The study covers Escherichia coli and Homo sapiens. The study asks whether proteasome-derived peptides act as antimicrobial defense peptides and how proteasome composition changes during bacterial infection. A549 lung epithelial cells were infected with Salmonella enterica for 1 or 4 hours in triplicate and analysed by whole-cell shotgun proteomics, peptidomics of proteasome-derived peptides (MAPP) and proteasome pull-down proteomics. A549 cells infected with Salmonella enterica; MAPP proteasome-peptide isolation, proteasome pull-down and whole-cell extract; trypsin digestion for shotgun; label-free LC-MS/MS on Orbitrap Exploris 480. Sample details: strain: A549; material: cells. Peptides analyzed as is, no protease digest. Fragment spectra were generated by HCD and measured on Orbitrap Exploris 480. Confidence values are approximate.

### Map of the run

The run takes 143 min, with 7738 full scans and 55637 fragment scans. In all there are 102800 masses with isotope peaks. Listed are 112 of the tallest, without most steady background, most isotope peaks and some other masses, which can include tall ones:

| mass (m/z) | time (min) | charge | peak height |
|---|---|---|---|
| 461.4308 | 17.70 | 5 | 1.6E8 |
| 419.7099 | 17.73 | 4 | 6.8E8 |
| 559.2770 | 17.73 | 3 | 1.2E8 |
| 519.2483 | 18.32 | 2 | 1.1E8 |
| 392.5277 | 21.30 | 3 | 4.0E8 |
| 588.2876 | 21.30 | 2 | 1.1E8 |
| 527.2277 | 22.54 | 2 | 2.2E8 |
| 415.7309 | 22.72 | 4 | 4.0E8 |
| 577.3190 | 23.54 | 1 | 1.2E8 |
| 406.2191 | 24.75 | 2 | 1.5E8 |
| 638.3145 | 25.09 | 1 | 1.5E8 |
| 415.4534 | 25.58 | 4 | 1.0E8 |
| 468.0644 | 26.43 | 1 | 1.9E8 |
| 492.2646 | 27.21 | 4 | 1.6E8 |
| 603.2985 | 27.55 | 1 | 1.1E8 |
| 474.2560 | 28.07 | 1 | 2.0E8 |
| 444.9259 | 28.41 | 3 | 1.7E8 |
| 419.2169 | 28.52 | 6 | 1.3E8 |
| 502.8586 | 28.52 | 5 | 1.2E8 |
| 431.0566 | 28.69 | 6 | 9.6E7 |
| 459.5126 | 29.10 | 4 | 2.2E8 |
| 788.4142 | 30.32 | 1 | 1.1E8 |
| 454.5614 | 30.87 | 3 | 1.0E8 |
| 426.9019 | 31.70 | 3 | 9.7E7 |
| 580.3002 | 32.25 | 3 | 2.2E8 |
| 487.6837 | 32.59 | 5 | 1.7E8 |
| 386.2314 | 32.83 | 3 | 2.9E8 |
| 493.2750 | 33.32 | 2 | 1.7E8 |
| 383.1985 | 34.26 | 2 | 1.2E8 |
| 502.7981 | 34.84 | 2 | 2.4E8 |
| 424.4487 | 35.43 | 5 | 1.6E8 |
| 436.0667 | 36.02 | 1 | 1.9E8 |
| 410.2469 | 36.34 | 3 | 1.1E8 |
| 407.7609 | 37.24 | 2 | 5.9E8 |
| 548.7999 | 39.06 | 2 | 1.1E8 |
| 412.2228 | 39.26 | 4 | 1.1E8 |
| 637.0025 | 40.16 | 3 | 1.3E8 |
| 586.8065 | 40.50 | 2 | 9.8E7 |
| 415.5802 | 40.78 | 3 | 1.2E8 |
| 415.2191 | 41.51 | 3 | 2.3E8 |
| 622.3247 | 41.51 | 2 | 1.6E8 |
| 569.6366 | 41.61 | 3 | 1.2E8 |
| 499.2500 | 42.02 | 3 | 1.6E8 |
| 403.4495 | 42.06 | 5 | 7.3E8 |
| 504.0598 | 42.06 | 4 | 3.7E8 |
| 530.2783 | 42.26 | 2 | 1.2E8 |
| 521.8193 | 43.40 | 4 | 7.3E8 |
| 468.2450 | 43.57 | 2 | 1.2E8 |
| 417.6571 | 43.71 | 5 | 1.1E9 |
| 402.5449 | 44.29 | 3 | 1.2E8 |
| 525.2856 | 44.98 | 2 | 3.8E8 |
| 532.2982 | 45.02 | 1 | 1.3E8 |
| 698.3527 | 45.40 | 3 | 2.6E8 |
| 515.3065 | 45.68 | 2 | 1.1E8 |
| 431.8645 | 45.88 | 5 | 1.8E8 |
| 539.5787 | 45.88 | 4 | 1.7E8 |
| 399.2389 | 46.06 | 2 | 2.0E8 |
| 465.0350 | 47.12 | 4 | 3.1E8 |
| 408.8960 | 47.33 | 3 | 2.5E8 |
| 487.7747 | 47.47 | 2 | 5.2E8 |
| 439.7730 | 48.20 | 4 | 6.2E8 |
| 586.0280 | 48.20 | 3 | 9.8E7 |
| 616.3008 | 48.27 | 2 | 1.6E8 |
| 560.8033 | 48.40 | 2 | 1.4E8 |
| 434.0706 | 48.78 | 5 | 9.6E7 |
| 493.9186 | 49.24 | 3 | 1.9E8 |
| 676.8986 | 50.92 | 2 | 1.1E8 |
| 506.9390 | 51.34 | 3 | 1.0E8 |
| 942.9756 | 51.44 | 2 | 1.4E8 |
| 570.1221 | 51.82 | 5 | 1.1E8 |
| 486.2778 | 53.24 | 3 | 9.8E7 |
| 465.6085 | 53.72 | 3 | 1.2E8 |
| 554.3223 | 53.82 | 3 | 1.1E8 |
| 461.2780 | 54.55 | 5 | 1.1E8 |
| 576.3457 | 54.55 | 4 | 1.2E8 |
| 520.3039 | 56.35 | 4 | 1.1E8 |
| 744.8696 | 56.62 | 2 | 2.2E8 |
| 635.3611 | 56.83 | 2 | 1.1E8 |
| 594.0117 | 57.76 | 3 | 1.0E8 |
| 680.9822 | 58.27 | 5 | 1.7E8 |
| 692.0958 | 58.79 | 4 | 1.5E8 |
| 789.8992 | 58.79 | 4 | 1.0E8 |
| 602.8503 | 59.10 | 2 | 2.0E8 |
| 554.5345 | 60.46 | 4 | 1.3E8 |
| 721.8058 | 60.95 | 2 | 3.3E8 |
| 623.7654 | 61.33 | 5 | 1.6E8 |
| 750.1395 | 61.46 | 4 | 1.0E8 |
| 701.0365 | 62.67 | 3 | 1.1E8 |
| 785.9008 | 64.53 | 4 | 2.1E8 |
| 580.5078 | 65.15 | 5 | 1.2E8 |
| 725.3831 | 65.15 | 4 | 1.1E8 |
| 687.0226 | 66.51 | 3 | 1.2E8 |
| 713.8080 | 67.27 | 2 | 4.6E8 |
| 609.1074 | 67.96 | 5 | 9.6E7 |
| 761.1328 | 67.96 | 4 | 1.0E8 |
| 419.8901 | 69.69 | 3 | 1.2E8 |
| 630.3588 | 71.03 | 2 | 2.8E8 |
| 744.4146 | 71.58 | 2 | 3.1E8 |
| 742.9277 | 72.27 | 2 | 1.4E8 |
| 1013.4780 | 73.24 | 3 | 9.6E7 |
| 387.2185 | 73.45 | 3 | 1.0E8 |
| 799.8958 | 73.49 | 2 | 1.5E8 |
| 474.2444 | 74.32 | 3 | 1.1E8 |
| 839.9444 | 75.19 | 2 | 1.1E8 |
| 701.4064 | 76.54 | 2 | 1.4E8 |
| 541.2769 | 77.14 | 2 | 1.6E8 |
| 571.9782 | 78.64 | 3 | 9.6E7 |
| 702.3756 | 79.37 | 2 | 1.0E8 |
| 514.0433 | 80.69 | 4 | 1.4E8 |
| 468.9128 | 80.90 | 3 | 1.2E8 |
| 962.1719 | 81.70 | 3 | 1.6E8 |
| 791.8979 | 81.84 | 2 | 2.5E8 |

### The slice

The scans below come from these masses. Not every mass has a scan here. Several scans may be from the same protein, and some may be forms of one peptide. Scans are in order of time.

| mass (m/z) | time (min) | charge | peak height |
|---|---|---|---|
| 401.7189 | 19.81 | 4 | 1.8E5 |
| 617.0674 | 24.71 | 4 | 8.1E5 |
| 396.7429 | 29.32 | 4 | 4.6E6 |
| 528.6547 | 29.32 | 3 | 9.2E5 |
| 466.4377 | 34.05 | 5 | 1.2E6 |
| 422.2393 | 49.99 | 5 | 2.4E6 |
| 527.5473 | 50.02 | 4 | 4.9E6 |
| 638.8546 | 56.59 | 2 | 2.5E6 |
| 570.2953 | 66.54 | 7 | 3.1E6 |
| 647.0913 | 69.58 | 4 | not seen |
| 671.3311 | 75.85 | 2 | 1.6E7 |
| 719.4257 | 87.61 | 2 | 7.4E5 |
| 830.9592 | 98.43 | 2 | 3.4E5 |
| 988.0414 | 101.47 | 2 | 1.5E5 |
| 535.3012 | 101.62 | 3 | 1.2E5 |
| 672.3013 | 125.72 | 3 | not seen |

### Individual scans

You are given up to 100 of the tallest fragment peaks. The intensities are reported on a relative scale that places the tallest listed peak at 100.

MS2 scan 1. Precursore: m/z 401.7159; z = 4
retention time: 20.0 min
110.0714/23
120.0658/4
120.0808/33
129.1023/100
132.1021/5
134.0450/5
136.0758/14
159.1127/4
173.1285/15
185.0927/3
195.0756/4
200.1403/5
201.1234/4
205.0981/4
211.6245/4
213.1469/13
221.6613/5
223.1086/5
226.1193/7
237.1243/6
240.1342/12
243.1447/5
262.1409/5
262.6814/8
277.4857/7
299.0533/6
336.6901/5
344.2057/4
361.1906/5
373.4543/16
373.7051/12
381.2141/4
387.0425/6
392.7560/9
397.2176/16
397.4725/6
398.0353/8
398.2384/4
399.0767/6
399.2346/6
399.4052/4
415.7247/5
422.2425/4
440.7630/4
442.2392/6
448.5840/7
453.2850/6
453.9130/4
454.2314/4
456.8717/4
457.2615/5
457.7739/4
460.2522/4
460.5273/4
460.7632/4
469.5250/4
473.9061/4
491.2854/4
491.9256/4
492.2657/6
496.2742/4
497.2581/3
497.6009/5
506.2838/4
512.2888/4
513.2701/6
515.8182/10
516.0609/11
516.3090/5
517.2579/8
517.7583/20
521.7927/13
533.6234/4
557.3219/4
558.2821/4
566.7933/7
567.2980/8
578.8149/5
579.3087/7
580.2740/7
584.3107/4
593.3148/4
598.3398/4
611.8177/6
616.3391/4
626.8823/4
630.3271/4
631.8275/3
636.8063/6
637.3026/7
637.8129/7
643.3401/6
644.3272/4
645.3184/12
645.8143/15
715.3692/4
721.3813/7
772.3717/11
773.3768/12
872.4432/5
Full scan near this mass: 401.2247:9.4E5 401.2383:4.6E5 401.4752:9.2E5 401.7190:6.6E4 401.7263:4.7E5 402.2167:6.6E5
Best hit: unassigned

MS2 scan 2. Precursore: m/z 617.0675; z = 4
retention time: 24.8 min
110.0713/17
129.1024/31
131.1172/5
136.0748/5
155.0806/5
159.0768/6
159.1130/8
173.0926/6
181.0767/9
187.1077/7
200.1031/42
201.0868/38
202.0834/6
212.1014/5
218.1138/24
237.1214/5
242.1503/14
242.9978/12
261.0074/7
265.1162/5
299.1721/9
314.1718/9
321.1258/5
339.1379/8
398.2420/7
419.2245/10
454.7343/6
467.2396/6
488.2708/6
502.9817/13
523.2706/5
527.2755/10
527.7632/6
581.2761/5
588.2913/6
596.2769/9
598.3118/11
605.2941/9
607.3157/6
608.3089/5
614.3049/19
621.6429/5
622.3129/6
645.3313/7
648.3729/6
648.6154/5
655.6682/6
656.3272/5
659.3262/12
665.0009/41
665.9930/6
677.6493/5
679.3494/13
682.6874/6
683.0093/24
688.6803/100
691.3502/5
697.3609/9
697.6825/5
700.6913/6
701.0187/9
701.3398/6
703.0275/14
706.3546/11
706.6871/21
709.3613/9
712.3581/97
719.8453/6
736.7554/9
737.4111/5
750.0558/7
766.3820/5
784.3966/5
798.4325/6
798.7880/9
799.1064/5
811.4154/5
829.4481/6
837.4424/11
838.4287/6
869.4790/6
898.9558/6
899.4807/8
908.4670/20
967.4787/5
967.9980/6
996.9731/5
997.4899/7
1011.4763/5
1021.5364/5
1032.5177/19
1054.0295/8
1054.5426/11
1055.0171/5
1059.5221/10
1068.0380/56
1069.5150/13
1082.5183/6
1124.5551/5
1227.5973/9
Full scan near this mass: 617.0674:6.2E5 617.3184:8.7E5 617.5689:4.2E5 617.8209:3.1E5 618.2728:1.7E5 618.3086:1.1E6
Best hit: SNHKELKTDSSPNQARAQAALQA
Certainty: 99%
From: Polypyrimidine tract-binding protein 1 (PTBP1, P26599)
Annotation:
* 110.0713 = imm H
* 200.1031 = y2-H2O
* 201.0868 = y2-NH3
* 202.0834 = b2
* 212.1014 = int PN
* 218.1138 = y2
* 237.1214 = b6^3
* 242.1503 = int LQ
* 314.1718 = y3-NH3
* 321.1258 = b3-H2O
* 339.1379 = b3
* 419.2245 = b7^2
* 467.2396 = b4
* 527.2755 = b9^2
* 596.2769 = b5
* 605.2941 = b11-H2O^2
* 614.3049 = b11^2
* 622.3129 = b17^3
* 665.0009 = b18^3
* 688.6803 = b19^3
* 691.3502 = b6-H2O
* 709.3613 = b6
* 712.3581 = b20^3
* 719.8453 = b13^2
* 750.0558 = b21^3
* 837.4424 = b7
* 1032.5177 = b19^2
* 1059.5221 = b20-NH3^2
* 1068.0380 = b20^2
* 1124.5551 = b21^2
* 1227.5973 = b11

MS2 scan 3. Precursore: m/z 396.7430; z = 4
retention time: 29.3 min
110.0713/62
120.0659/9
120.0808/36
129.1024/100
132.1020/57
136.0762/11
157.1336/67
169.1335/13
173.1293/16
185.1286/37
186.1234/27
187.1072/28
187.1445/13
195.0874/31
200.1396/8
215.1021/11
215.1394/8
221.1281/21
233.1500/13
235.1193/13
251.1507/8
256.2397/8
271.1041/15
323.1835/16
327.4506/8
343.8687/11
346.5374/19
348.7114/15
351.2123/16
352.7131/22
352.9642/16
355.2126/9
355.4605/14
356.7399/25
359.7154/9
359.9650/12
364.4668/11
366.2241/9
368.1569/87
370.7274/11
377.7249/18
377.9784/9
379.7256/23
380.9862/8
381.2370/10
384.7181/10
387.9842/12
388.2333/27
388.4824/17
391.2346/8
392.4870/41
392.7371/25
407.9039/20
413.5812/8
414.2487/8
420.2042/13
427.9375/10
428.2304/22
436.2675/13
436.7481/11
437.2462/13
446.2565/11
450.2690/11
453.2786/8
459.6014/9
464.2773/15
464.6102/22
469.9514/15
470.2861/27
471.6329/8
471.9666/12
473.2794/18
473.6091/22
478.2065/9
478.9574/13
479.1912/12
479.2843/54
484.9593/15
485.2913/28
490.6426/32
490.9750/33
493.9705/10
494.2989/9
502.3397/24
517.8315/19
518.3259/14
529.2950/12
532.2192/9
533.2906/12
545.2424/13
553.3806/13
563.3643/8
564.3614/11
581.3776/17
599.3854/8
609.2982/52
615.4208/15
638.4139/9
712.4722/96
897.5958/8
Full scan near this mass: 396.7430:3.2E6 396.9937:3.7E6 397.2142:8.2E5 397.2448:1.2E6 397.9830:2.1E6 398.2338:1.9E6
Best hit: NGHKLHGKPIRITL
Certainty: 99%
From: Polypyrimidine tract-binding protein 1 (PTBP1, P26599)
Annotation:
* 110.0713 = imm H
* 132.1020 = y1
* 215.1394 = y2-H2O
* 233.1500 = y2
* 323.1835 = int GHK
* 356.7399 = y6^2
* 392.4870 = p-NH3^4
* 392.7371 = p-NH3^4 iso1
* 413.5812 = b11^3
* 420.2042 = b4-NH3
* 428.2304 = b8-NH3^2
* 436.2675 = int GHKL
* 436.7481 = b8^2
* 471.6329 = y12^3
* 471.9666 = y12^3 iso1
* 484.9593 = b13^3
* 490.6426 = y13^3
* 490.9750 = y13^3 iso1
* 502.3397 = y4
* 517.8315 = y9^2
* 533.2906 = b5-NH3
* 581.3776 = int PIRIT
* 615.4208 = y5
* 638.4139 = y11^2
* 712.4722 = y6
* 897.5958 = y8

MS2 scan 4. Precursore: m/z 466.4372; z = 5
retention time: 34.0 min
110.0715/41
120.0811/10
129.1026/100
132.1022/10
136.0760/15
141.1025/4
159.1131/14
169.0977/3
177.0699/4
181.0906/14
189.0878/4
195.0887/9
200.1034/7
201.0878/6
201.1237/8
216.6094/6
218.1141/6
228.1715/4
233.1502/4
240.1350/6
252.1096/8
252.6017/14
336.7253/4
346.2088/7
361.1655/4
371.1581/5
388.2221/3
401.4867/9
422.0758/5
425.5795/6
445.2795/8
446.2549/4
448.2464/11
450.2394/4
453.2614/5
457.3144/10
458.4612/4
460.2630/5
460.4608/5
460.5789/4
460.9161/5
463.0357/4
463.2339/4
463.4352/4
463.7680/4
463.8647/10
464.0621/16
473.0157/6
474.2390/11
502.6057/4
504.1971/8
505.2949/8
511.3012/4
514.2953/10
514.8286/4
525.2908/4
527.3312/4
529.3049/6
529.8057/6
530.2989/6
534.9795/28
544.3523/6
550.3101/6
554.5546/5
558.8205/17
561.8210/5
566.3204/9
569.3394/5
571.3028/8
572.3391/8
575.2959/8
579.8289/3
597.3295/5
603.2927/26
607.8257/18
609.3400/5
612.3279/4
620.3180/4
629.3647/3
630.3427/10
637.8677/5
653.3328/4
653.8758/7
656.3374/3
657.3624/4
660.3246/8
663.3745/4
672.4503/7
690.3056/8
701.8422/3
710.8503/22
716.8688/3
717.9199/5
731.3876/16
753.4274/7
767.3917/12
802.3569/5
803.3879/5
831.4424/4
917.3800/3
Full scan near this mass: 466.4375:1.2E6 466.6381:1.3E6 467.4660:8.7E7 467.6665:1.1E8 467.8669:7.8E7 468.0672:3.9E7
Best hit: HNHDLGENHHLRVSFSKSTI
Certainty: 90%
From: Polypyrimidine tract-binding protein 1 (PTBP1, P26599) (or a close relative)
Annotation:
* 110.0715 = imm H
* 120.0811 = imm F
* 132.1022 = y1
* 195.0887 = b3^2
* 233.1502 = y2
* 252.1096 = b2
* 252.6017 = b4^2
* 371.1581 = b3-H2O
* 425.5795 = y11^3
* 463.0357 = p-NH3^5
* 463.2339 = p-NH3^5 iso1
* 463.4352 = p-NH3^5 iso2
* 504.1971 = b4
* 569.3394 = y10^2
* 571.3028 = y15^3
* 637.8677 = y11^2
* 917.3800 = b8

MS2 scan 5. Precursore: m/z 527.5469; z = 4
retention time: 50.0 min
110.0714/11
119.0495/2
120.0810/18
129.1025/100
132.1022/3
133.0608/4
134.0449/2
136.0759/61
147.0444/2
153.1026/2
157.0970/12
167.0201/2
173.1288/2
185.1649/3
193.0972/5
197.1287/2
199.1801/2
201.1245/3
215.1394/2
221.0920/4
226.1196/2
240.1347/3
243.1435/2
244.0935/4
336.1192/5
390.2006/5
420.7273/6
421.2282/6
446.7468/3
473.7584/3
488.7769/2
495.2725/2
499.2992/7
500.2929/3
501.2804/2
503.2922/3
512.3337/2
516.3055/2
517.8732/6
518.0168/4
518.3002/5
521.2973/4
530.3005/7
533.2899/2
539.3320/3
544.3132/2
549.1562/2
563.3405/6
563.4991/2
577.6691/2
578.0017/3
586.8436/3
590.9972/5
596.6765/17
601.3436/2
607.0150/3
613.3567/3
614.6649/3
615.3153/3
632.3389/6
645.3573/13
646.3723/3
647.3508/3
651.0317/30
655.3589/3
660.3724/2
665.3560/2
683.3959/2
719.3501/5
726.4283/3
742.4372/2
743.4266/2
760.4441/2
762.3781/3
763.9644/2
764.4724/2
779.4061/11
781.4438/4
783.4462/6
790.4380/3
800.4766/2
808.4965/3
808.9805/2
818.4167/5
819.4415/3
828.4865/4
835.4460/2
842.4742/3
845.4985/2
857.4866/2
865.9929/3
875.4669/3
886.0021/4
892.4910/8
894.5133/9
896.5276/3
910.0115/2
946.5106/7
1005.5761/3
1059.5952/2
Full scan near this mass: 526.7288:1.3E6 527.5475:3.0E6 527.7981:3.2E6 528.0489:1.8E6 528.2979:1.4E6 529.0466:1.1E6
Best hit: GVYGDVQRVKILFNKKEN
Certainty: 99%
From: Polypyrimidine tract-binding protein 1 (PTBP1, P26599)
Annotation:
* 120.0810 = imm F
* 129.1025 = a2
* 133.0608 = y1
* 136.0759 = imm Y
* 157.0970 = b2
* 193.0972 = int YG-CO
* 221.0920 = int YG
* 243.1435 = int NK
* 244.0935 = y2-H2O
* 336.1192 = int YGD
* 390.2006 = y3
* 446.7468 = y7^2
* 503.2922 = y8^2
* 512.3337 = int QRVK
* 518.3002 = y4
* 539.3320 = y13^3
* 577.6691 = y14^3
* 578.0017 = y14^3 iso1
* 596.6765 = y15^3
* 615.3153 = y5-NH3
* 632.3389 = y5
* 651.0317 = y16^3
* 762.3781 = y6-NH3
* 779.4061 = y6
* 808.4965 = y13^2
* 857.4866 = y14-NH3^2
* 865.9929 = y14^2
* 875.4669 = y7-NH3
* 886.0021 = y15-NH3^2
* 892.4910 = y7
* 894.5133 = y15^2
* 1005.5761 = y8

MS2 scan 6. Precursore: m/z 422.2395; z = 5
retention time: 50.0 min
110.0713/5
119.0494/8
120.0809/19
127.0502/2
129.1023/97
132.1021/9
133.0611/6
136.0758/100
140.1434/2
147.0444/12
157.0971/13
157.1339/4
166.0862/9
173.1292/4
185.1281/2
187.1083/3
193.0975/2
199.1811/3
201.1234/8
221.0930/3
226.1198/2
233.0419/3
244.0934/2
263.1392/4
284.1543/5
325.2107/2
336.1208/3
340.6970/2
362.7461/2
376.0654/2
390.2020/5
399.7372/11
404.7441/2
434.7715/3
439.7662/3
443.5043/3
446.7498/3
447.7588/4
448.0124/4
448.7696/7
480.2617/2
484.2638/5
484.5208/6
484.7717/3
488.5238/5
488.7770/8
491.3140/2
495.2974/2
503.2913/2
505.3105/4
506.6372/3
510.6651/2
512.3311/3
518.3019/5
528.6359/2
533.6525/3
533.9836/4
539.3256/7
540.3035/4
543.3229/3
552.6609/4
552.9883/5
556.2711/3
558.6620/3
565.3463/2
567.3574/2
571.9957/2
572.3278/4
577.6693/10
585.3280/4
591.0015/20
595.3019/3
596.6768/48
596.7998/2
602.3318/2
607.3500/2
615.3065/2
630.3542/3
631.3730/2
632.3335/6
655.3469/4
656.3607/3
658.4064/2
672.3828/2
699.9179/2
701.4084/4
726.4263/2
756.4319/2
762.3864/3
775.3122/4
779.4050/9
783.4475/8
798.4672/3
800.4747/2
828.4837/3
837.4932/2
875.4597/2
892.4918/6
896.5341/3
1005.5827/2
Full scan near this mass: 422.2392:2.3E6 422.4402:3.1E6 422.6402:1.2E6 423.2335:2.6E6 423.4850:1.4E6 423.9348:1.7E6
The same neutral mass as scan 5, in a different charge state and at about the same time. Recurring here: that scan's y6, y7, y7^2, y8, y8^2, y13^3, y14^3 and y15^3.
Best hit: GVYGDVQRVKILFNKKEN
Certainty: 99%
From: Polypyrimidine tract-binding protein 1 (PTBP1, P26599)
Annotation:
* 120.0809 = imm F
* 129.1023 = a2
* 133.0611 = y1
* 136.0758 = imm Y
* 157.0971 = b2
* 193.0975 = int YG-CO
* 221.0930 = int YG
* 244.0934 = y2-H2O
* 263.1392 = int VY
* 336.1208 = int YGD
* 390.2020 = y3
* 446.7498 = y7^2
* 503.2913 = y8^2
* 512.3311 = int QRVK
* 518.3019 = y4
* 539.3256 = y13^3
* 577.6693 = y14^3
* 596.6768 = y15^3
* 615.3065 = y5-NH3
* 632.3335 = y5
* 762.3864 = y6-NH3
* 779.4050 = y6
* 875.4597 = y7-NH3
* 892.4918 = y7
* 1005.5827 = y8

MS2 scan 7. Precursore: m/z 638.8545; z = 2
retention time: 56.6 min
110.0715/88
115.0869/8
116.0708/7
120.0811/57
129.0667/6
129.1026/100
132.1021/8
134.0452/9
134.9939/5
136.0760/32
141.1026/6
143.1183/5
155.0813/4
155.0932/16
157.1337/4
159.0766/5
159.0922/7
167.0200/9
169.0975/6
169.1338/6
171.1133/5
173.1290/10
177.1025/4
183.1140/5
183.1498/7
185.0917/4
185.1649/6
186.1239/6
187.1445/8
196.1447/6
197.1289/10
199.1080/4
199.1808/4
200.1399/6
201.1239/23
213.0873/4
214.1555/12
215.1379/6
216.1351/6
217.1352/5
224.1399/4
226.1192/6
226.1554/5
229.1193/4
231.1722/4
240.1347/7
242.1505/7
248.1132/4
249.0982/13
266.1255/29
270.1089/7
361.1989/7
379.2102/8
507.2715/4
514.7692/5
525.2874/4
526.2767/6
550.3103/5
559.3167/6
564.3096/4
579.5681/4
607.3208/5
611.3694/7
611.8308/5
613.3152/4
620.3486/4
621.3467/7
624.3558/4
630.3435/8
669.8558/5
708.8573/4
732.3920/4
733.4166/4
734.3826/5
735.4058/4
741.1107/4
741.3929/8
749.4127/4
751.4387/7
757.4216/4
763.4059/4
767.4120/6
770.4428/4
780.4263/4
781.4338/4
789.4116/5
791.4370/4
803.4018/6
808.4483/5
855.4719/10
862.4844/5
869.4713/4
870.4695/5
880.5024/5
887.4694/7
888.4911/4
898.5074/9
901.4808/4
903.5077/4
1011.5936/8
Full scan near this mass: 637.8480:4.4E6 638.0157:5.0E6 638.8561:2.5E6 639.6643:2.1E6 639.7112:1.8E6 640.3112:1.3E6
Best hit: HQIFSKFGTVL
Certainty: 99%
From: Polypyrimidine tract-binding protein 1 (PTBP1, P26599) (or a close relative)
Annotation:
* 110.0715 = imm H
* 120.0811 = imm F
* 132.1021 = y1
* 231.1722 = y2
* 248.1132 = b2-H2O
* 249.0982 = b2-NH3
* 266.1255 = b2
* 361.1989 = b3-H2O
* 379.2102 = b3
* 514.7692 = b9-H2O^2
* 526.2767 = b4
* 564.3096 = b10-H2O^2
* 613.3152 = b5
* 630.3435 = p-NH3^2
* 733.4166 = y7-H2O
* 751.4387 = y7
* 870.4695 = b7-H2O
* 880.5024 = y8-H2O
* 898.5074 = y8
* 1011.5936 = y9

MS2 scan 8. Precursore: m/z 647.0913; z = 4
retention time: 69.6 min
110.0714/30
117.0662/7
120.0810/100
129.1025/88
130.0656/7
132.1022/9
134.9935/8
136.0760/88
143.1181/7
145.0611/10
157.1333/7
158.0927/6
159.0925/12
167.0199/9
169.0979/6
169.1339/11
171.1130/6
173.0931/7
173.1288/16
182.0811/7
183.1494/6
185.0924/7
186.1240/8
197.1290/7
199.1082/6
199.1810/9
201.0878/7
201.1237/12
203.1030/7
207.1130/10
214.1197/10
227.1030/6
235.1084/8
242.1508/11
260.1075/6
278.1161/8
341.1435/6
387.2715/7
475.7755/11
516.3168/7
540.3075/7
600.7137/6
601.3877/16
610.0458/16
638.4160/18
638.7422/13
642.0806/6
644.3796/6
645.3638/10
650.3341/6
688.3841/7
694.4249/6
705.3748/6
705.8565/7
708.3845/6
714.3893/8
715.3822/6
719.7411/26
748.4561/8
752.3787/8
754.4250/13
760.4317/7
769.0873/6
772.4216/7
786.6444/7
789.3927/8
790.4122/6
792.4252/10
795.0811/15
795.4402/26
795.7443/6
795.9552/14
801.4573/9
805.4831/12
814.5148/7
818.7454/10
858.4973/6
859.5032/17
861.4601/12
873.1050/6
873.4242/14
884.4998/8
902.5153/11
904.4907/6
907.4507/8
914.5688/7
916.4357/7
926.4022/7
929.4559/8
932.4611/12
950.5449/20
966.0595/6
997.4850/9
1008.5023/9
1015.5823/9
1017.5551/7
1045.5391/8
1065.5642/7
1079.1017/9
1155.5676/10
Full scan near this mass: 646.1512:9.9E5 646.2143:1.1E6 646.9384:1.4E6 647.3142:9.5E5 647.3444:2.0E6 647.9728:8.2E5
Best hit: TKNNQFQALLQYADPVSAQHAKL
Certainty: 80%
From: Polypyrimidine tract-binding protein 1 (PTBP1, P26599), if the peptide is right
Annotation:
* 110.0714 = imm H
* 120.0810 = imm F
* 132.1022 = y1
* 136.0760 = imm Y
* 475.7755 = y9^2
* 650.3341 = y12^2
* 705.3748 = y13-H2O^2
* 705.8565 = y13-NH3^2
* 752.3787 = b20^3
* 754.4250 = y7
* 818.7454 = b22^3
* 907.4507 = b16-H2O^2
* 932.4611 = b8
* 950.5449 = y9
* 1017.5551 = a9
* 1045.5391 = b9
* 1065.5642 = y10

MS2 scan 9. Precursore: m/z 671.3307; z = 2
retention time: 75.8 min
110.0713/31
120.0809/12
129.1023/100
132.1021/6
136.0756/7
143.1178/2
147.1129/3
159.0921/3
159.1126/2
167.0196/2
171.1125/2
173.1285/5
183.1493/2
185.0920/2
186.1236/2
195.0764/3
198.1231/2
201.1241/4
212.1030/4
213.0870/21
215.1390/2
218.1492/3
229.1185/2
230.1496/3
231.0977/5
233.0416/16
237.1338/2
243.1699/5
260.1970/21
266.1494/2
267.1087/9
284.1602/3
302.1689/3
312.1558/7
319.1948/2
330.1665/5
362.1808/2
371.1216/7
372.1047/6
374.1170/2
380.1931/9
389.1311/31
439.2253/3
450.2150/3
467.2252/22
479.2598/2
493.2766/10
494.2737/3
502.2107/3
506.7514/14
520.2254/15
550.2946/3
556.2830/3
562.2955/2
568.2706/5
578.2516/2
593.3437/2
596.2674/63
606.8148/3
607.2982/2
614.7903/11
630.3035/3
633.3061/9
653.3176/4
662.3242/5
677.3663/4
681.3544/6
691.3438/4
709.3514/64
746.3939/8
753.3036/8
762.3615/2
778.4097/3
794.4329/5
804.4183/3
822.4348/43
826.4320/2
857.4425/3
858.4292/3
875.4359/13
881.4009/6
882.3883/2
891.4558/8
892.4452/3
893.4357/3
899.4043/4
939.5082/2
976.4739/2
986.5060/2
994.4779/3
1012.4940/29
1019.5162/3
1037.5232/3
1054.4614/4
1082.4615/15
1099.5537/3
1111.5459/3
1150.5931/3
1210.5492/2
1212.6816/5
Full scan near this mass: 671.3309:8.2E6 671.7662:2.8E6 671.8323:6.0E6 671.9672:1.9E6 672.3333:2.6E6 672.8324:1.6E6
Best hit: HEISEIIDGLSE
Certainty: 98%
From: Nuclear receptor corepressor 1 (NCOR1, O75376)
Annotation:
* 110.0713 = imm H
* 267.1087 = b2
* 330.1665 = y3-H2O
* 362.1808 = b3-H2O
* 380.1931 = b3
* 467.2252 = b4
* 502.2107 = y5-H2O
* 520.2254 = y5
* 568.2706 = a5
* 578.2516 = b5-H2O
* 596.2674 = b5
* 633.3061 = y6
* 662.3242 = p-H2O^2
* 681.3544 = a6
* 691.3438 = b6-H2O
* 709.3514 = b6
* 746.3939 = y7
* 804.4183 = b7-H2O
* 822.4348 = b7
* 875.4359 = y8
* 976.4739 = b9-H2O
* 994.4779 = b9

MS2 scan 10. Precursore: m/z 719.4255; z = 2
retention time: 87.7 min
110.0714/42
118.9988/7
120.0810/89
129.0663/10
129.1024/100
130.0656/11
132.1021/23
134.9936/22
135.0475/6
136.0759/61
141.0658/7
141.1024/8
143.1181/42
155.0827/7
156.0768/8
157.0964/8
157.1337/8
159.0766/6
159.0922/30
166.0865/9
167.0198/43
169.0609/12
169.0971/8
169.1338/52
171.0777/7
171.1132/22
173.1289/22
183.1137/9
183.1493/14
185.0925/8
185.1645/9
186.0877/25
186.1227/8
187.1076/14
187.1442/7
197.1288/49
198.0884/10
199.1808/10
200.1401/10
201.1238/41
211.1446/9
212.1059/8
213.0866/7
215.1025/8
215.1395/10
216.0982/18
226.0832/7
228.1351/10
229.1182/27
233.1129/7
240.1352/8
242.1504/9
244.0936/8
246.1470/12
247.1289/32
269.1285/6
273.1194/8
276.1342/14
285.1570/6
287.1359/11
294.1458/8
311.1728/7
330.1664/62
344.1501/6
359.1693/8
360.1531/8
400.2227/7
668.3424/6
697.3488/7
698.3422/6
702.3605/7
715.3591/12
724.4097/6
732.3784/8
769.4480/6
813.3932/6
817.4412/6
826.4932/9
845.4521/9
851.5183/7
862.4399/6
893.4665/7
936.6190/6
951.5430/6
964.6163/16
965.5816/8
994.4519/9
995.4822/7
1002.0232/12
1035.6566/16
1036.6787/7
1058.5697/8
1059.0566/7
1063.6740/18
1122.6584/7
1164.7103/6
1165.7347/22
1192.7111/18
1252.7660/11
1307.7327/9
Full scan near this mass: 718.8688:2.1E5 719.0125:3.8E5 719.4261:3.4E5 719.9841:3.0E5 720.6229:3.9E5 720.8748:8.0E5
Best hit: GQSPVLRIIVENL
Certainty: 90%
From: Polypyrimidine tract-binding protein 1 (PTBP1, P26599)
Annotation:
* 132.1021 = y1
* 169.0609 = b2-NH3
* 186.0877 = b2
* 228.1351 = y2-H2O
* 229.1182 = y2-NH3
* 246.1470 = y2
* 273.1194 = b3
* 851.5183 = b8
* 1063.6740 = b10
* 1164.7103 = a11
* 1165.7347 = y10
* 1192.7111 = b11
* 1252.7660 = y11

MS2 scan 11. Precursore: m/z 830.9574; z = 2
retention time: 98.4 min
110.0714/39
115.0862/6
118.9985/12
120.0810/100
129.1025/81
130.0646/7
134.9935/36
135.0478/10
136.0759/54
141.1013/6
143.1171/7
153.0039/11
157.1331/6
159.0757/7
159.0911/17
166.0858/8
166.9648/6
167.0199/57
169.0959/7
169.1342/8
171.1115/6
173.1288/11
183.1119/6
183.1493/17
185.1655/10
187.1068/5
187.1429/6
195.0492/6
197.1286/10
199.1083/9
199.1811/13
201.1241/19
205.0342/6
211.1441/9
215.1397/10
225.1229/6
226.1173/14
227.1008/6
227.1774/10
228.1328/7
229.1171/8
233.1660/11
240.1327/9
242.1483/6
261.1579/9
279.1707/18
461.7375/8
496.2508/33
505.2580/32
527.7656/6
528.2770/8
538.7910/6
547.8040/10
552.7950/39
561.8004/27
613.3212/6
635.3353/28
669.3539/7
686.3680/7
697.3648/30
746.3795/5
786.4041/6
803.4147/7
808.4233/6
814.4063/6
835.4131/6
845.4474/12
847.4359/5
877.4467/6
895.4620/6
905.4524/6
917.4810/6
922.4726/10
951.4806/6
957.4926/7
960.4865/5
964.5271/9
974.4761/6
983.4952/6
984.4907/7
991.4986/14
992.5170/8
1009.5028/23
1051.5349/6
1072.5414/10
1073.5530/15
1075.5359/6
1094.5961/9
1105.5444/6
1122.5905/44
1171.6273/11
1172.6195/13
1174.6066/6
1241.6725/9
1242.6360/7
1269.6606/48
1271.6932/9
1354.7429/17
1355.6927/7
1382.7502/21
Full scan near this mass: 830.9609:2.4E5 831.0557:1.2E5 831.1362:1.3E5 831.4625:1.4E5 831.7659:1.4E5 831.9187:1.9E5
Best hit: NPERVTPQSLFILF
Certainty: 99%
From: Polypyrimidine tract-binding protein 1 (PTBP1, P26599)
Annotation:
* 120.0810 = imm F
* 166.0858 = y1
* 261.1579 = y2-H2O
* 279.1707 = y2
* 461.7375 = b8^2
* 496.2508 = b9-H2O^2
* 505.2580 = b9^2
* 552.7950 = b10-H2O^2
* 561.8004 = b10^2
* 635.3353 = b11^2
* 697.3648 = b6
* 905.4524 = b8-NH3
* 922.4726 = b8
* 991.4986 = b9-H2O
* 1009.5028 = b9
* 1094.5961 = a10
* 1122.5905 = b10
* 1241.6725 = a11
* 1269.6606 = b11
* 1354.7429 = a12
* 1382.7502 = b12

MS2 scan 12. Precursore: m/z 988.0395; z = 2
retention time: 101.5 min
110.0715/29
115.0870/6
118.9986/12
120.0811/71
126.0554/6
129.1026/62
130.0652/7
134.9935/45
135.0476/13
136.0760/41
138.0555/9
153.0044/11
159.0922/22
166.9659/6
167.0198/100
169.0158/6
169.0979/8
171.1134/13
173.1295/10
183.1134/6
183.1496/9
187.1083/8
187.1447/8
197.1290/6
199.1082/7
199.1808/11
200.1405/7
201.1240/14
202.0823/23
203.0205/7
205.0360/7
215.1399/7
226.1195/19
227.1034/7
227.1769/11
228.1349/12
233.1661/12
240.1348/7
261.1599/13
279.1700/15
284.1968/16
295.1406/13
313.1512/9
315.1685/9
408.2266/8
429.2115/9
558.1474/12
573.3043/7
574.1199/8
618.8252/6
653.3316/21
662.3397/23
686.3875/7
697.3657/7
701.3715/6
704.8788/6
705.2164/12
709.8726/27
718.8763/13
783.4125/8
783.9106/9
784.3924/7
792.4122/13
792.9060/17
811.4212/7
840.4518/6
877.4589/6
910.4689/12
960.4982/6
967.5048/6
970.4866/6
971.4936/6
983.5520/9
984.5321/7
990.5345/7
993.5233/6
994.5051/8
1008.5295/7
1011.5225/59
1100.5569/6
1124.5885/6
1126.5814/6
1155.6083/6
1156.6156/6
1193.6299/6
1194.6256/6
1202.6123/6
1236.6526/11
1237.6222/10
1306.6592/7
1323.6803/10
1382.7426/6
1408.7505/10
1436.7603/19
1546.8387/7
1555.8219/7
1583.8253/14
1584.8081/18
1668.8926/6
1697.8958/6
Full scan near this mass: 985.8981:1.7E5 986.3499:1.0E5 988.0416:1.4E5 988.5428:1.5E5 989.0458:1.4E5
Compared with scan 11, the neutral mass is about 314.16 Da heavier. Shared peaks include scan 11's y2. Shifted by that mass, divided by the ion's charge: scan 11's b6 to 1011.5225 (b9 here), b8 to 1236.6526 (b11 here), b8^2 to 618.8252 (b11^2 here), b9 to 1323.6803 (b12 here), b9^2 to 662.3397 (b12^2 here).
Best hit: SNLNPERVTPQSLFILF
Certainty: 99%
From: Polypyrimidine tract-binding protein 1 (PTBP1, P26599)
Annotation:
* 120.0811 = imm F
* 202.0823 = b2
* 261.1599 = y2-H2O
* 279.1700 = y2
* 295.1406 = int PQS-H2O
* 313.1512 = int PQS
* 315.1685 = b3
* 429.2115 = b4
* 573.3043 = int PQSLF
* 618.8252 = b11^2
* 653.3316 = b12-H2O^2
* 662.3397 = b12^2
* 686.3875 = int PQSLFI
* 709.8726 = b13-H2O^2
* 718.8763 = b13^2
* 783.4125 = b14-H2O^2
* 783.9106 = b14-NH3^2
* 792.4122 = b14^2
* 811.4212 = b7
* 840.4518 = b15-NH3^2
* 910.4689 = b8
* 993.5233 = b9-H2O
* 994.5051 = b9-NH3
* 1011.5225 = b9
* 1236.6526 = b11
* 1306.6592 = b12-NH3
* 1323.6803 = b12
* 1436.7603 = b13
* 1546.8387 = y13
* 1555.8219 = a14
* 1583.8253 = b14

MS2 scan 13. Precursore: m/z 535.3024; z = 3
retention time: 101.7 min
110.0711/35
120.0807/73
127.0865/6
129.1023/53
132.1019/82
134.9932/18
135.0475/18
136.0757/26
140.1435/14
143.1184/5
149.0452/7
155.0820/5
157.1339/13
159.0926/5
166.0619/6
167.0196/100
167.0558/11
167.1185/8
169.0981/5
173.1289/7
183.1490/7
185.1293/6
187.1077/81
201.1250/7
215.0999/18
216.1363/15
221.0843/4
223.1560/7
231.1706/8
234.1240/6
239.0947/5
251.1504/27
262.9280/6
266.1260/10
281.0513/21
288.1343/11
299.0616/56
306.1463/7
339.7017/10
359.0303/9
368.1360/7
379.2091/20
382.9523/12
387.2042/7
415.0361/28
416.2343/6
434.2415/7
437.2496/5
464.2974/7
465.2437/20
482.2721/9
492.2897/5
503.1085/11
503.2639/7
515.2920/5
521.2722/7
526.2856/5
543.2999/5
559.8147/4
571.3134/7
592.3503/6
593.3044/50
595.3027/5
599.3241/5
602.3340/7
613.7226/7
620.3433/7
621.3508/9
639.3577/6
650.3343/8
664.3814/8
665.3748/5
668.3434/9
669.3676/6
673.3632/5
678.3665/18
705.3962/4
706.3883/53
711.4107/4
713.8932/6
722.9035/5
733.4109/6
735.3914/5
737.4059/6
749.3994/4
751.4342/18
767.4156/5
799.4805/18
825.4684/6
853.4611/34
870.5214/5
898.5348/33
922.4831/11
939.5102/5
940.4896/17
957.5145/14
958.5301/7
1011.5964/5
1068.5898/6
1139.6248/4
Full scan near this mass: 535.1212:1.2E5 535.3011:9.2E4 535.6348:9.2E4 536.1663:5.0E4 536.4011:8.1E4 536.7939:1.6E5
Compared with scan 7, the neutral mass is about 327.19 Da heavier. Recurring here: scan 7's y1, y2, y7 and y9. Shifted by that mass: scan 7's b2 to 593.3044 (b5 here), b3 to 706.3883 (b6 here), b4 to 853.4611 (b7 here), b5 to 940.4896 (b8 here).
Best hit: DVLHQIFSKFGTVL
Certainty: 90%
From: Polypyrimidine tract-binding protein 1 (PTBP1, P26599)
Annotation:
* 110.0711 = imm H
* 120.0807 = imm F
* 132.1019 = y1
* 187.1077 = a2
* 215.0999 = b2
* 231.1706 = y2
* 288.1343 = int FGT-H2O
* 306.1463 = int FGT
* 379.2091 = int LHQ
* 434.2415 = int KFGT
* 437.2496 = a4
* 465.2437 = b4
* 492.2897 = int LHQI
* 526.2856 = b9-NH3^2
* 593.3044 = b5
* 599.3241 = b10-H2O^2
* 678.3665 = b12-H2O^2
* 706.3883 = b6
* 733.4109 = y7-H2O
* 751.4342 = y7
* 853.4611 = b7
* 922.4831 = b8-H2O
* 940.4896 = b8
* 1011.5964 = y9
* 1068.5898 = b9

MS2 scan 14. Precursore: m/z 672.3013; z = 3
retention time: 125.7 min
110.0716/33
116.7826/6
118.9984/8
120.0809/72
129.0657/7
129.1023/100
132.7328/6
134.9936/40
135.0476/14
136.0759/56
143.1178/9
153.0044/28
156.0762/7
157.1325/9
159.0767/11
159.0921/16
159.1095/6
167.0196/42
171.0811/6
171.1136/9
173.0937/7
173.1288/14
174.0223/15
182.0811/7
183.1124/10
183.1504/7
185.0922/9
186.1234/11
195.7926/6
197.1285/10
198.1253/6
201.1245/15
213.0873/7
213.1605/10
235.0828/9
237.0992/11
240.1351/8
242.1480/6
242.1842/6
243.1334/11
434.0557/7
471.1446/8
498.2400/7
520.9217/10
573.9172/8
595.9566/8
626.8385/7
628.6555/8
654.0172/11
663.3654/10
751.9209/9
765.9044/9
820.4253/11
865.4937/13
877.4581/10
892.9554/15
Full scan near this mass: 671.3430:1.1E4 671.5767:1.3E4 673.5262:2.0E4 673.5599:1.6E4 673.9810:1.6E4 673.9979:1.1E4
Best hit: no peptide assigned

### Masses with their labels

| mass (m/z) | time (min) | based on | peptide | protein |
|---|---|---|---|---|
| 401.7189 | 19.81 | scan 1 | unlabelled | - |
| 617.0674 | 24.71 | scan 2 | SNHKELKTDSSPNQARAQAALQA | PTBP1 |
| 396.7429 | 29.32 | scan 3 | NGHKLHGKPIRITL | PTBP1 |
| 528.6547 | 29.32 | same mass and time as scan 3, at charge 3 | NGHKLHGKPIRITL | PTBP1 |
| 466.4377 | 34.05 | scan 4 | HNHDLGENHHLRVSFSKSTI | PTBP1 (or a close relative) |
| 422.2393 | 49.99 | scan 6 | GVYGDVQRVKILFNKKEN | PTBP1 |
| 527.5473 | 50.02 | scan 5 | GVYGDVQRVKILFNKKEN | PTBP1 |
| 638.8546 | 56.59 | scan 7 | HQIFSKFGTVL | PTBP1 (or a close relative) |
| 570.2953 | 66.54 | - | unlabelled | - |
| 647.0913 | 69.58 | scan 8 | TKNNQFQALLQYADPVSAQHAKL (uncertain) | PTBP1, if the peptide is right |
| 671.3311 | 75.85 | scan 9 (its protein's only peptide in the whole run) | HEISEIIDGLSE | NCOR1 (rests on one peptide) |
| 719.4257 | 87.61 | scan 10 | GQSPVLRIIVENL | PTBP1 |
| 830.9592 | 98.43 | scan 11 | NPERVTPQSLFILF | PTBP1 |
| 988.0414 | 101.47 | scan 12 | SNLNPERVTPQSLFILF | PTBP1 |
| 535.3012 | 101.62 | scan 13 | DVLHQIFSKFGTVL | PTBP1 |
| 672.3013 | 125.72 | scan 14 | unlabelled | - |

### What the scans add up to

- Scans 2, 3, 4, 5, 6, 7, 10, 11, 12 and 13: 9 peptides of Polypyrimidine tract-binding protein 1 (PTBP1, P26599). These scans cover residues 131-153, 179-191, 198-211, 368-402, 421-434 and 538-557 of its 557 residues. 2 of the peptides could also come from a close relative. Scan 8 may belong here too.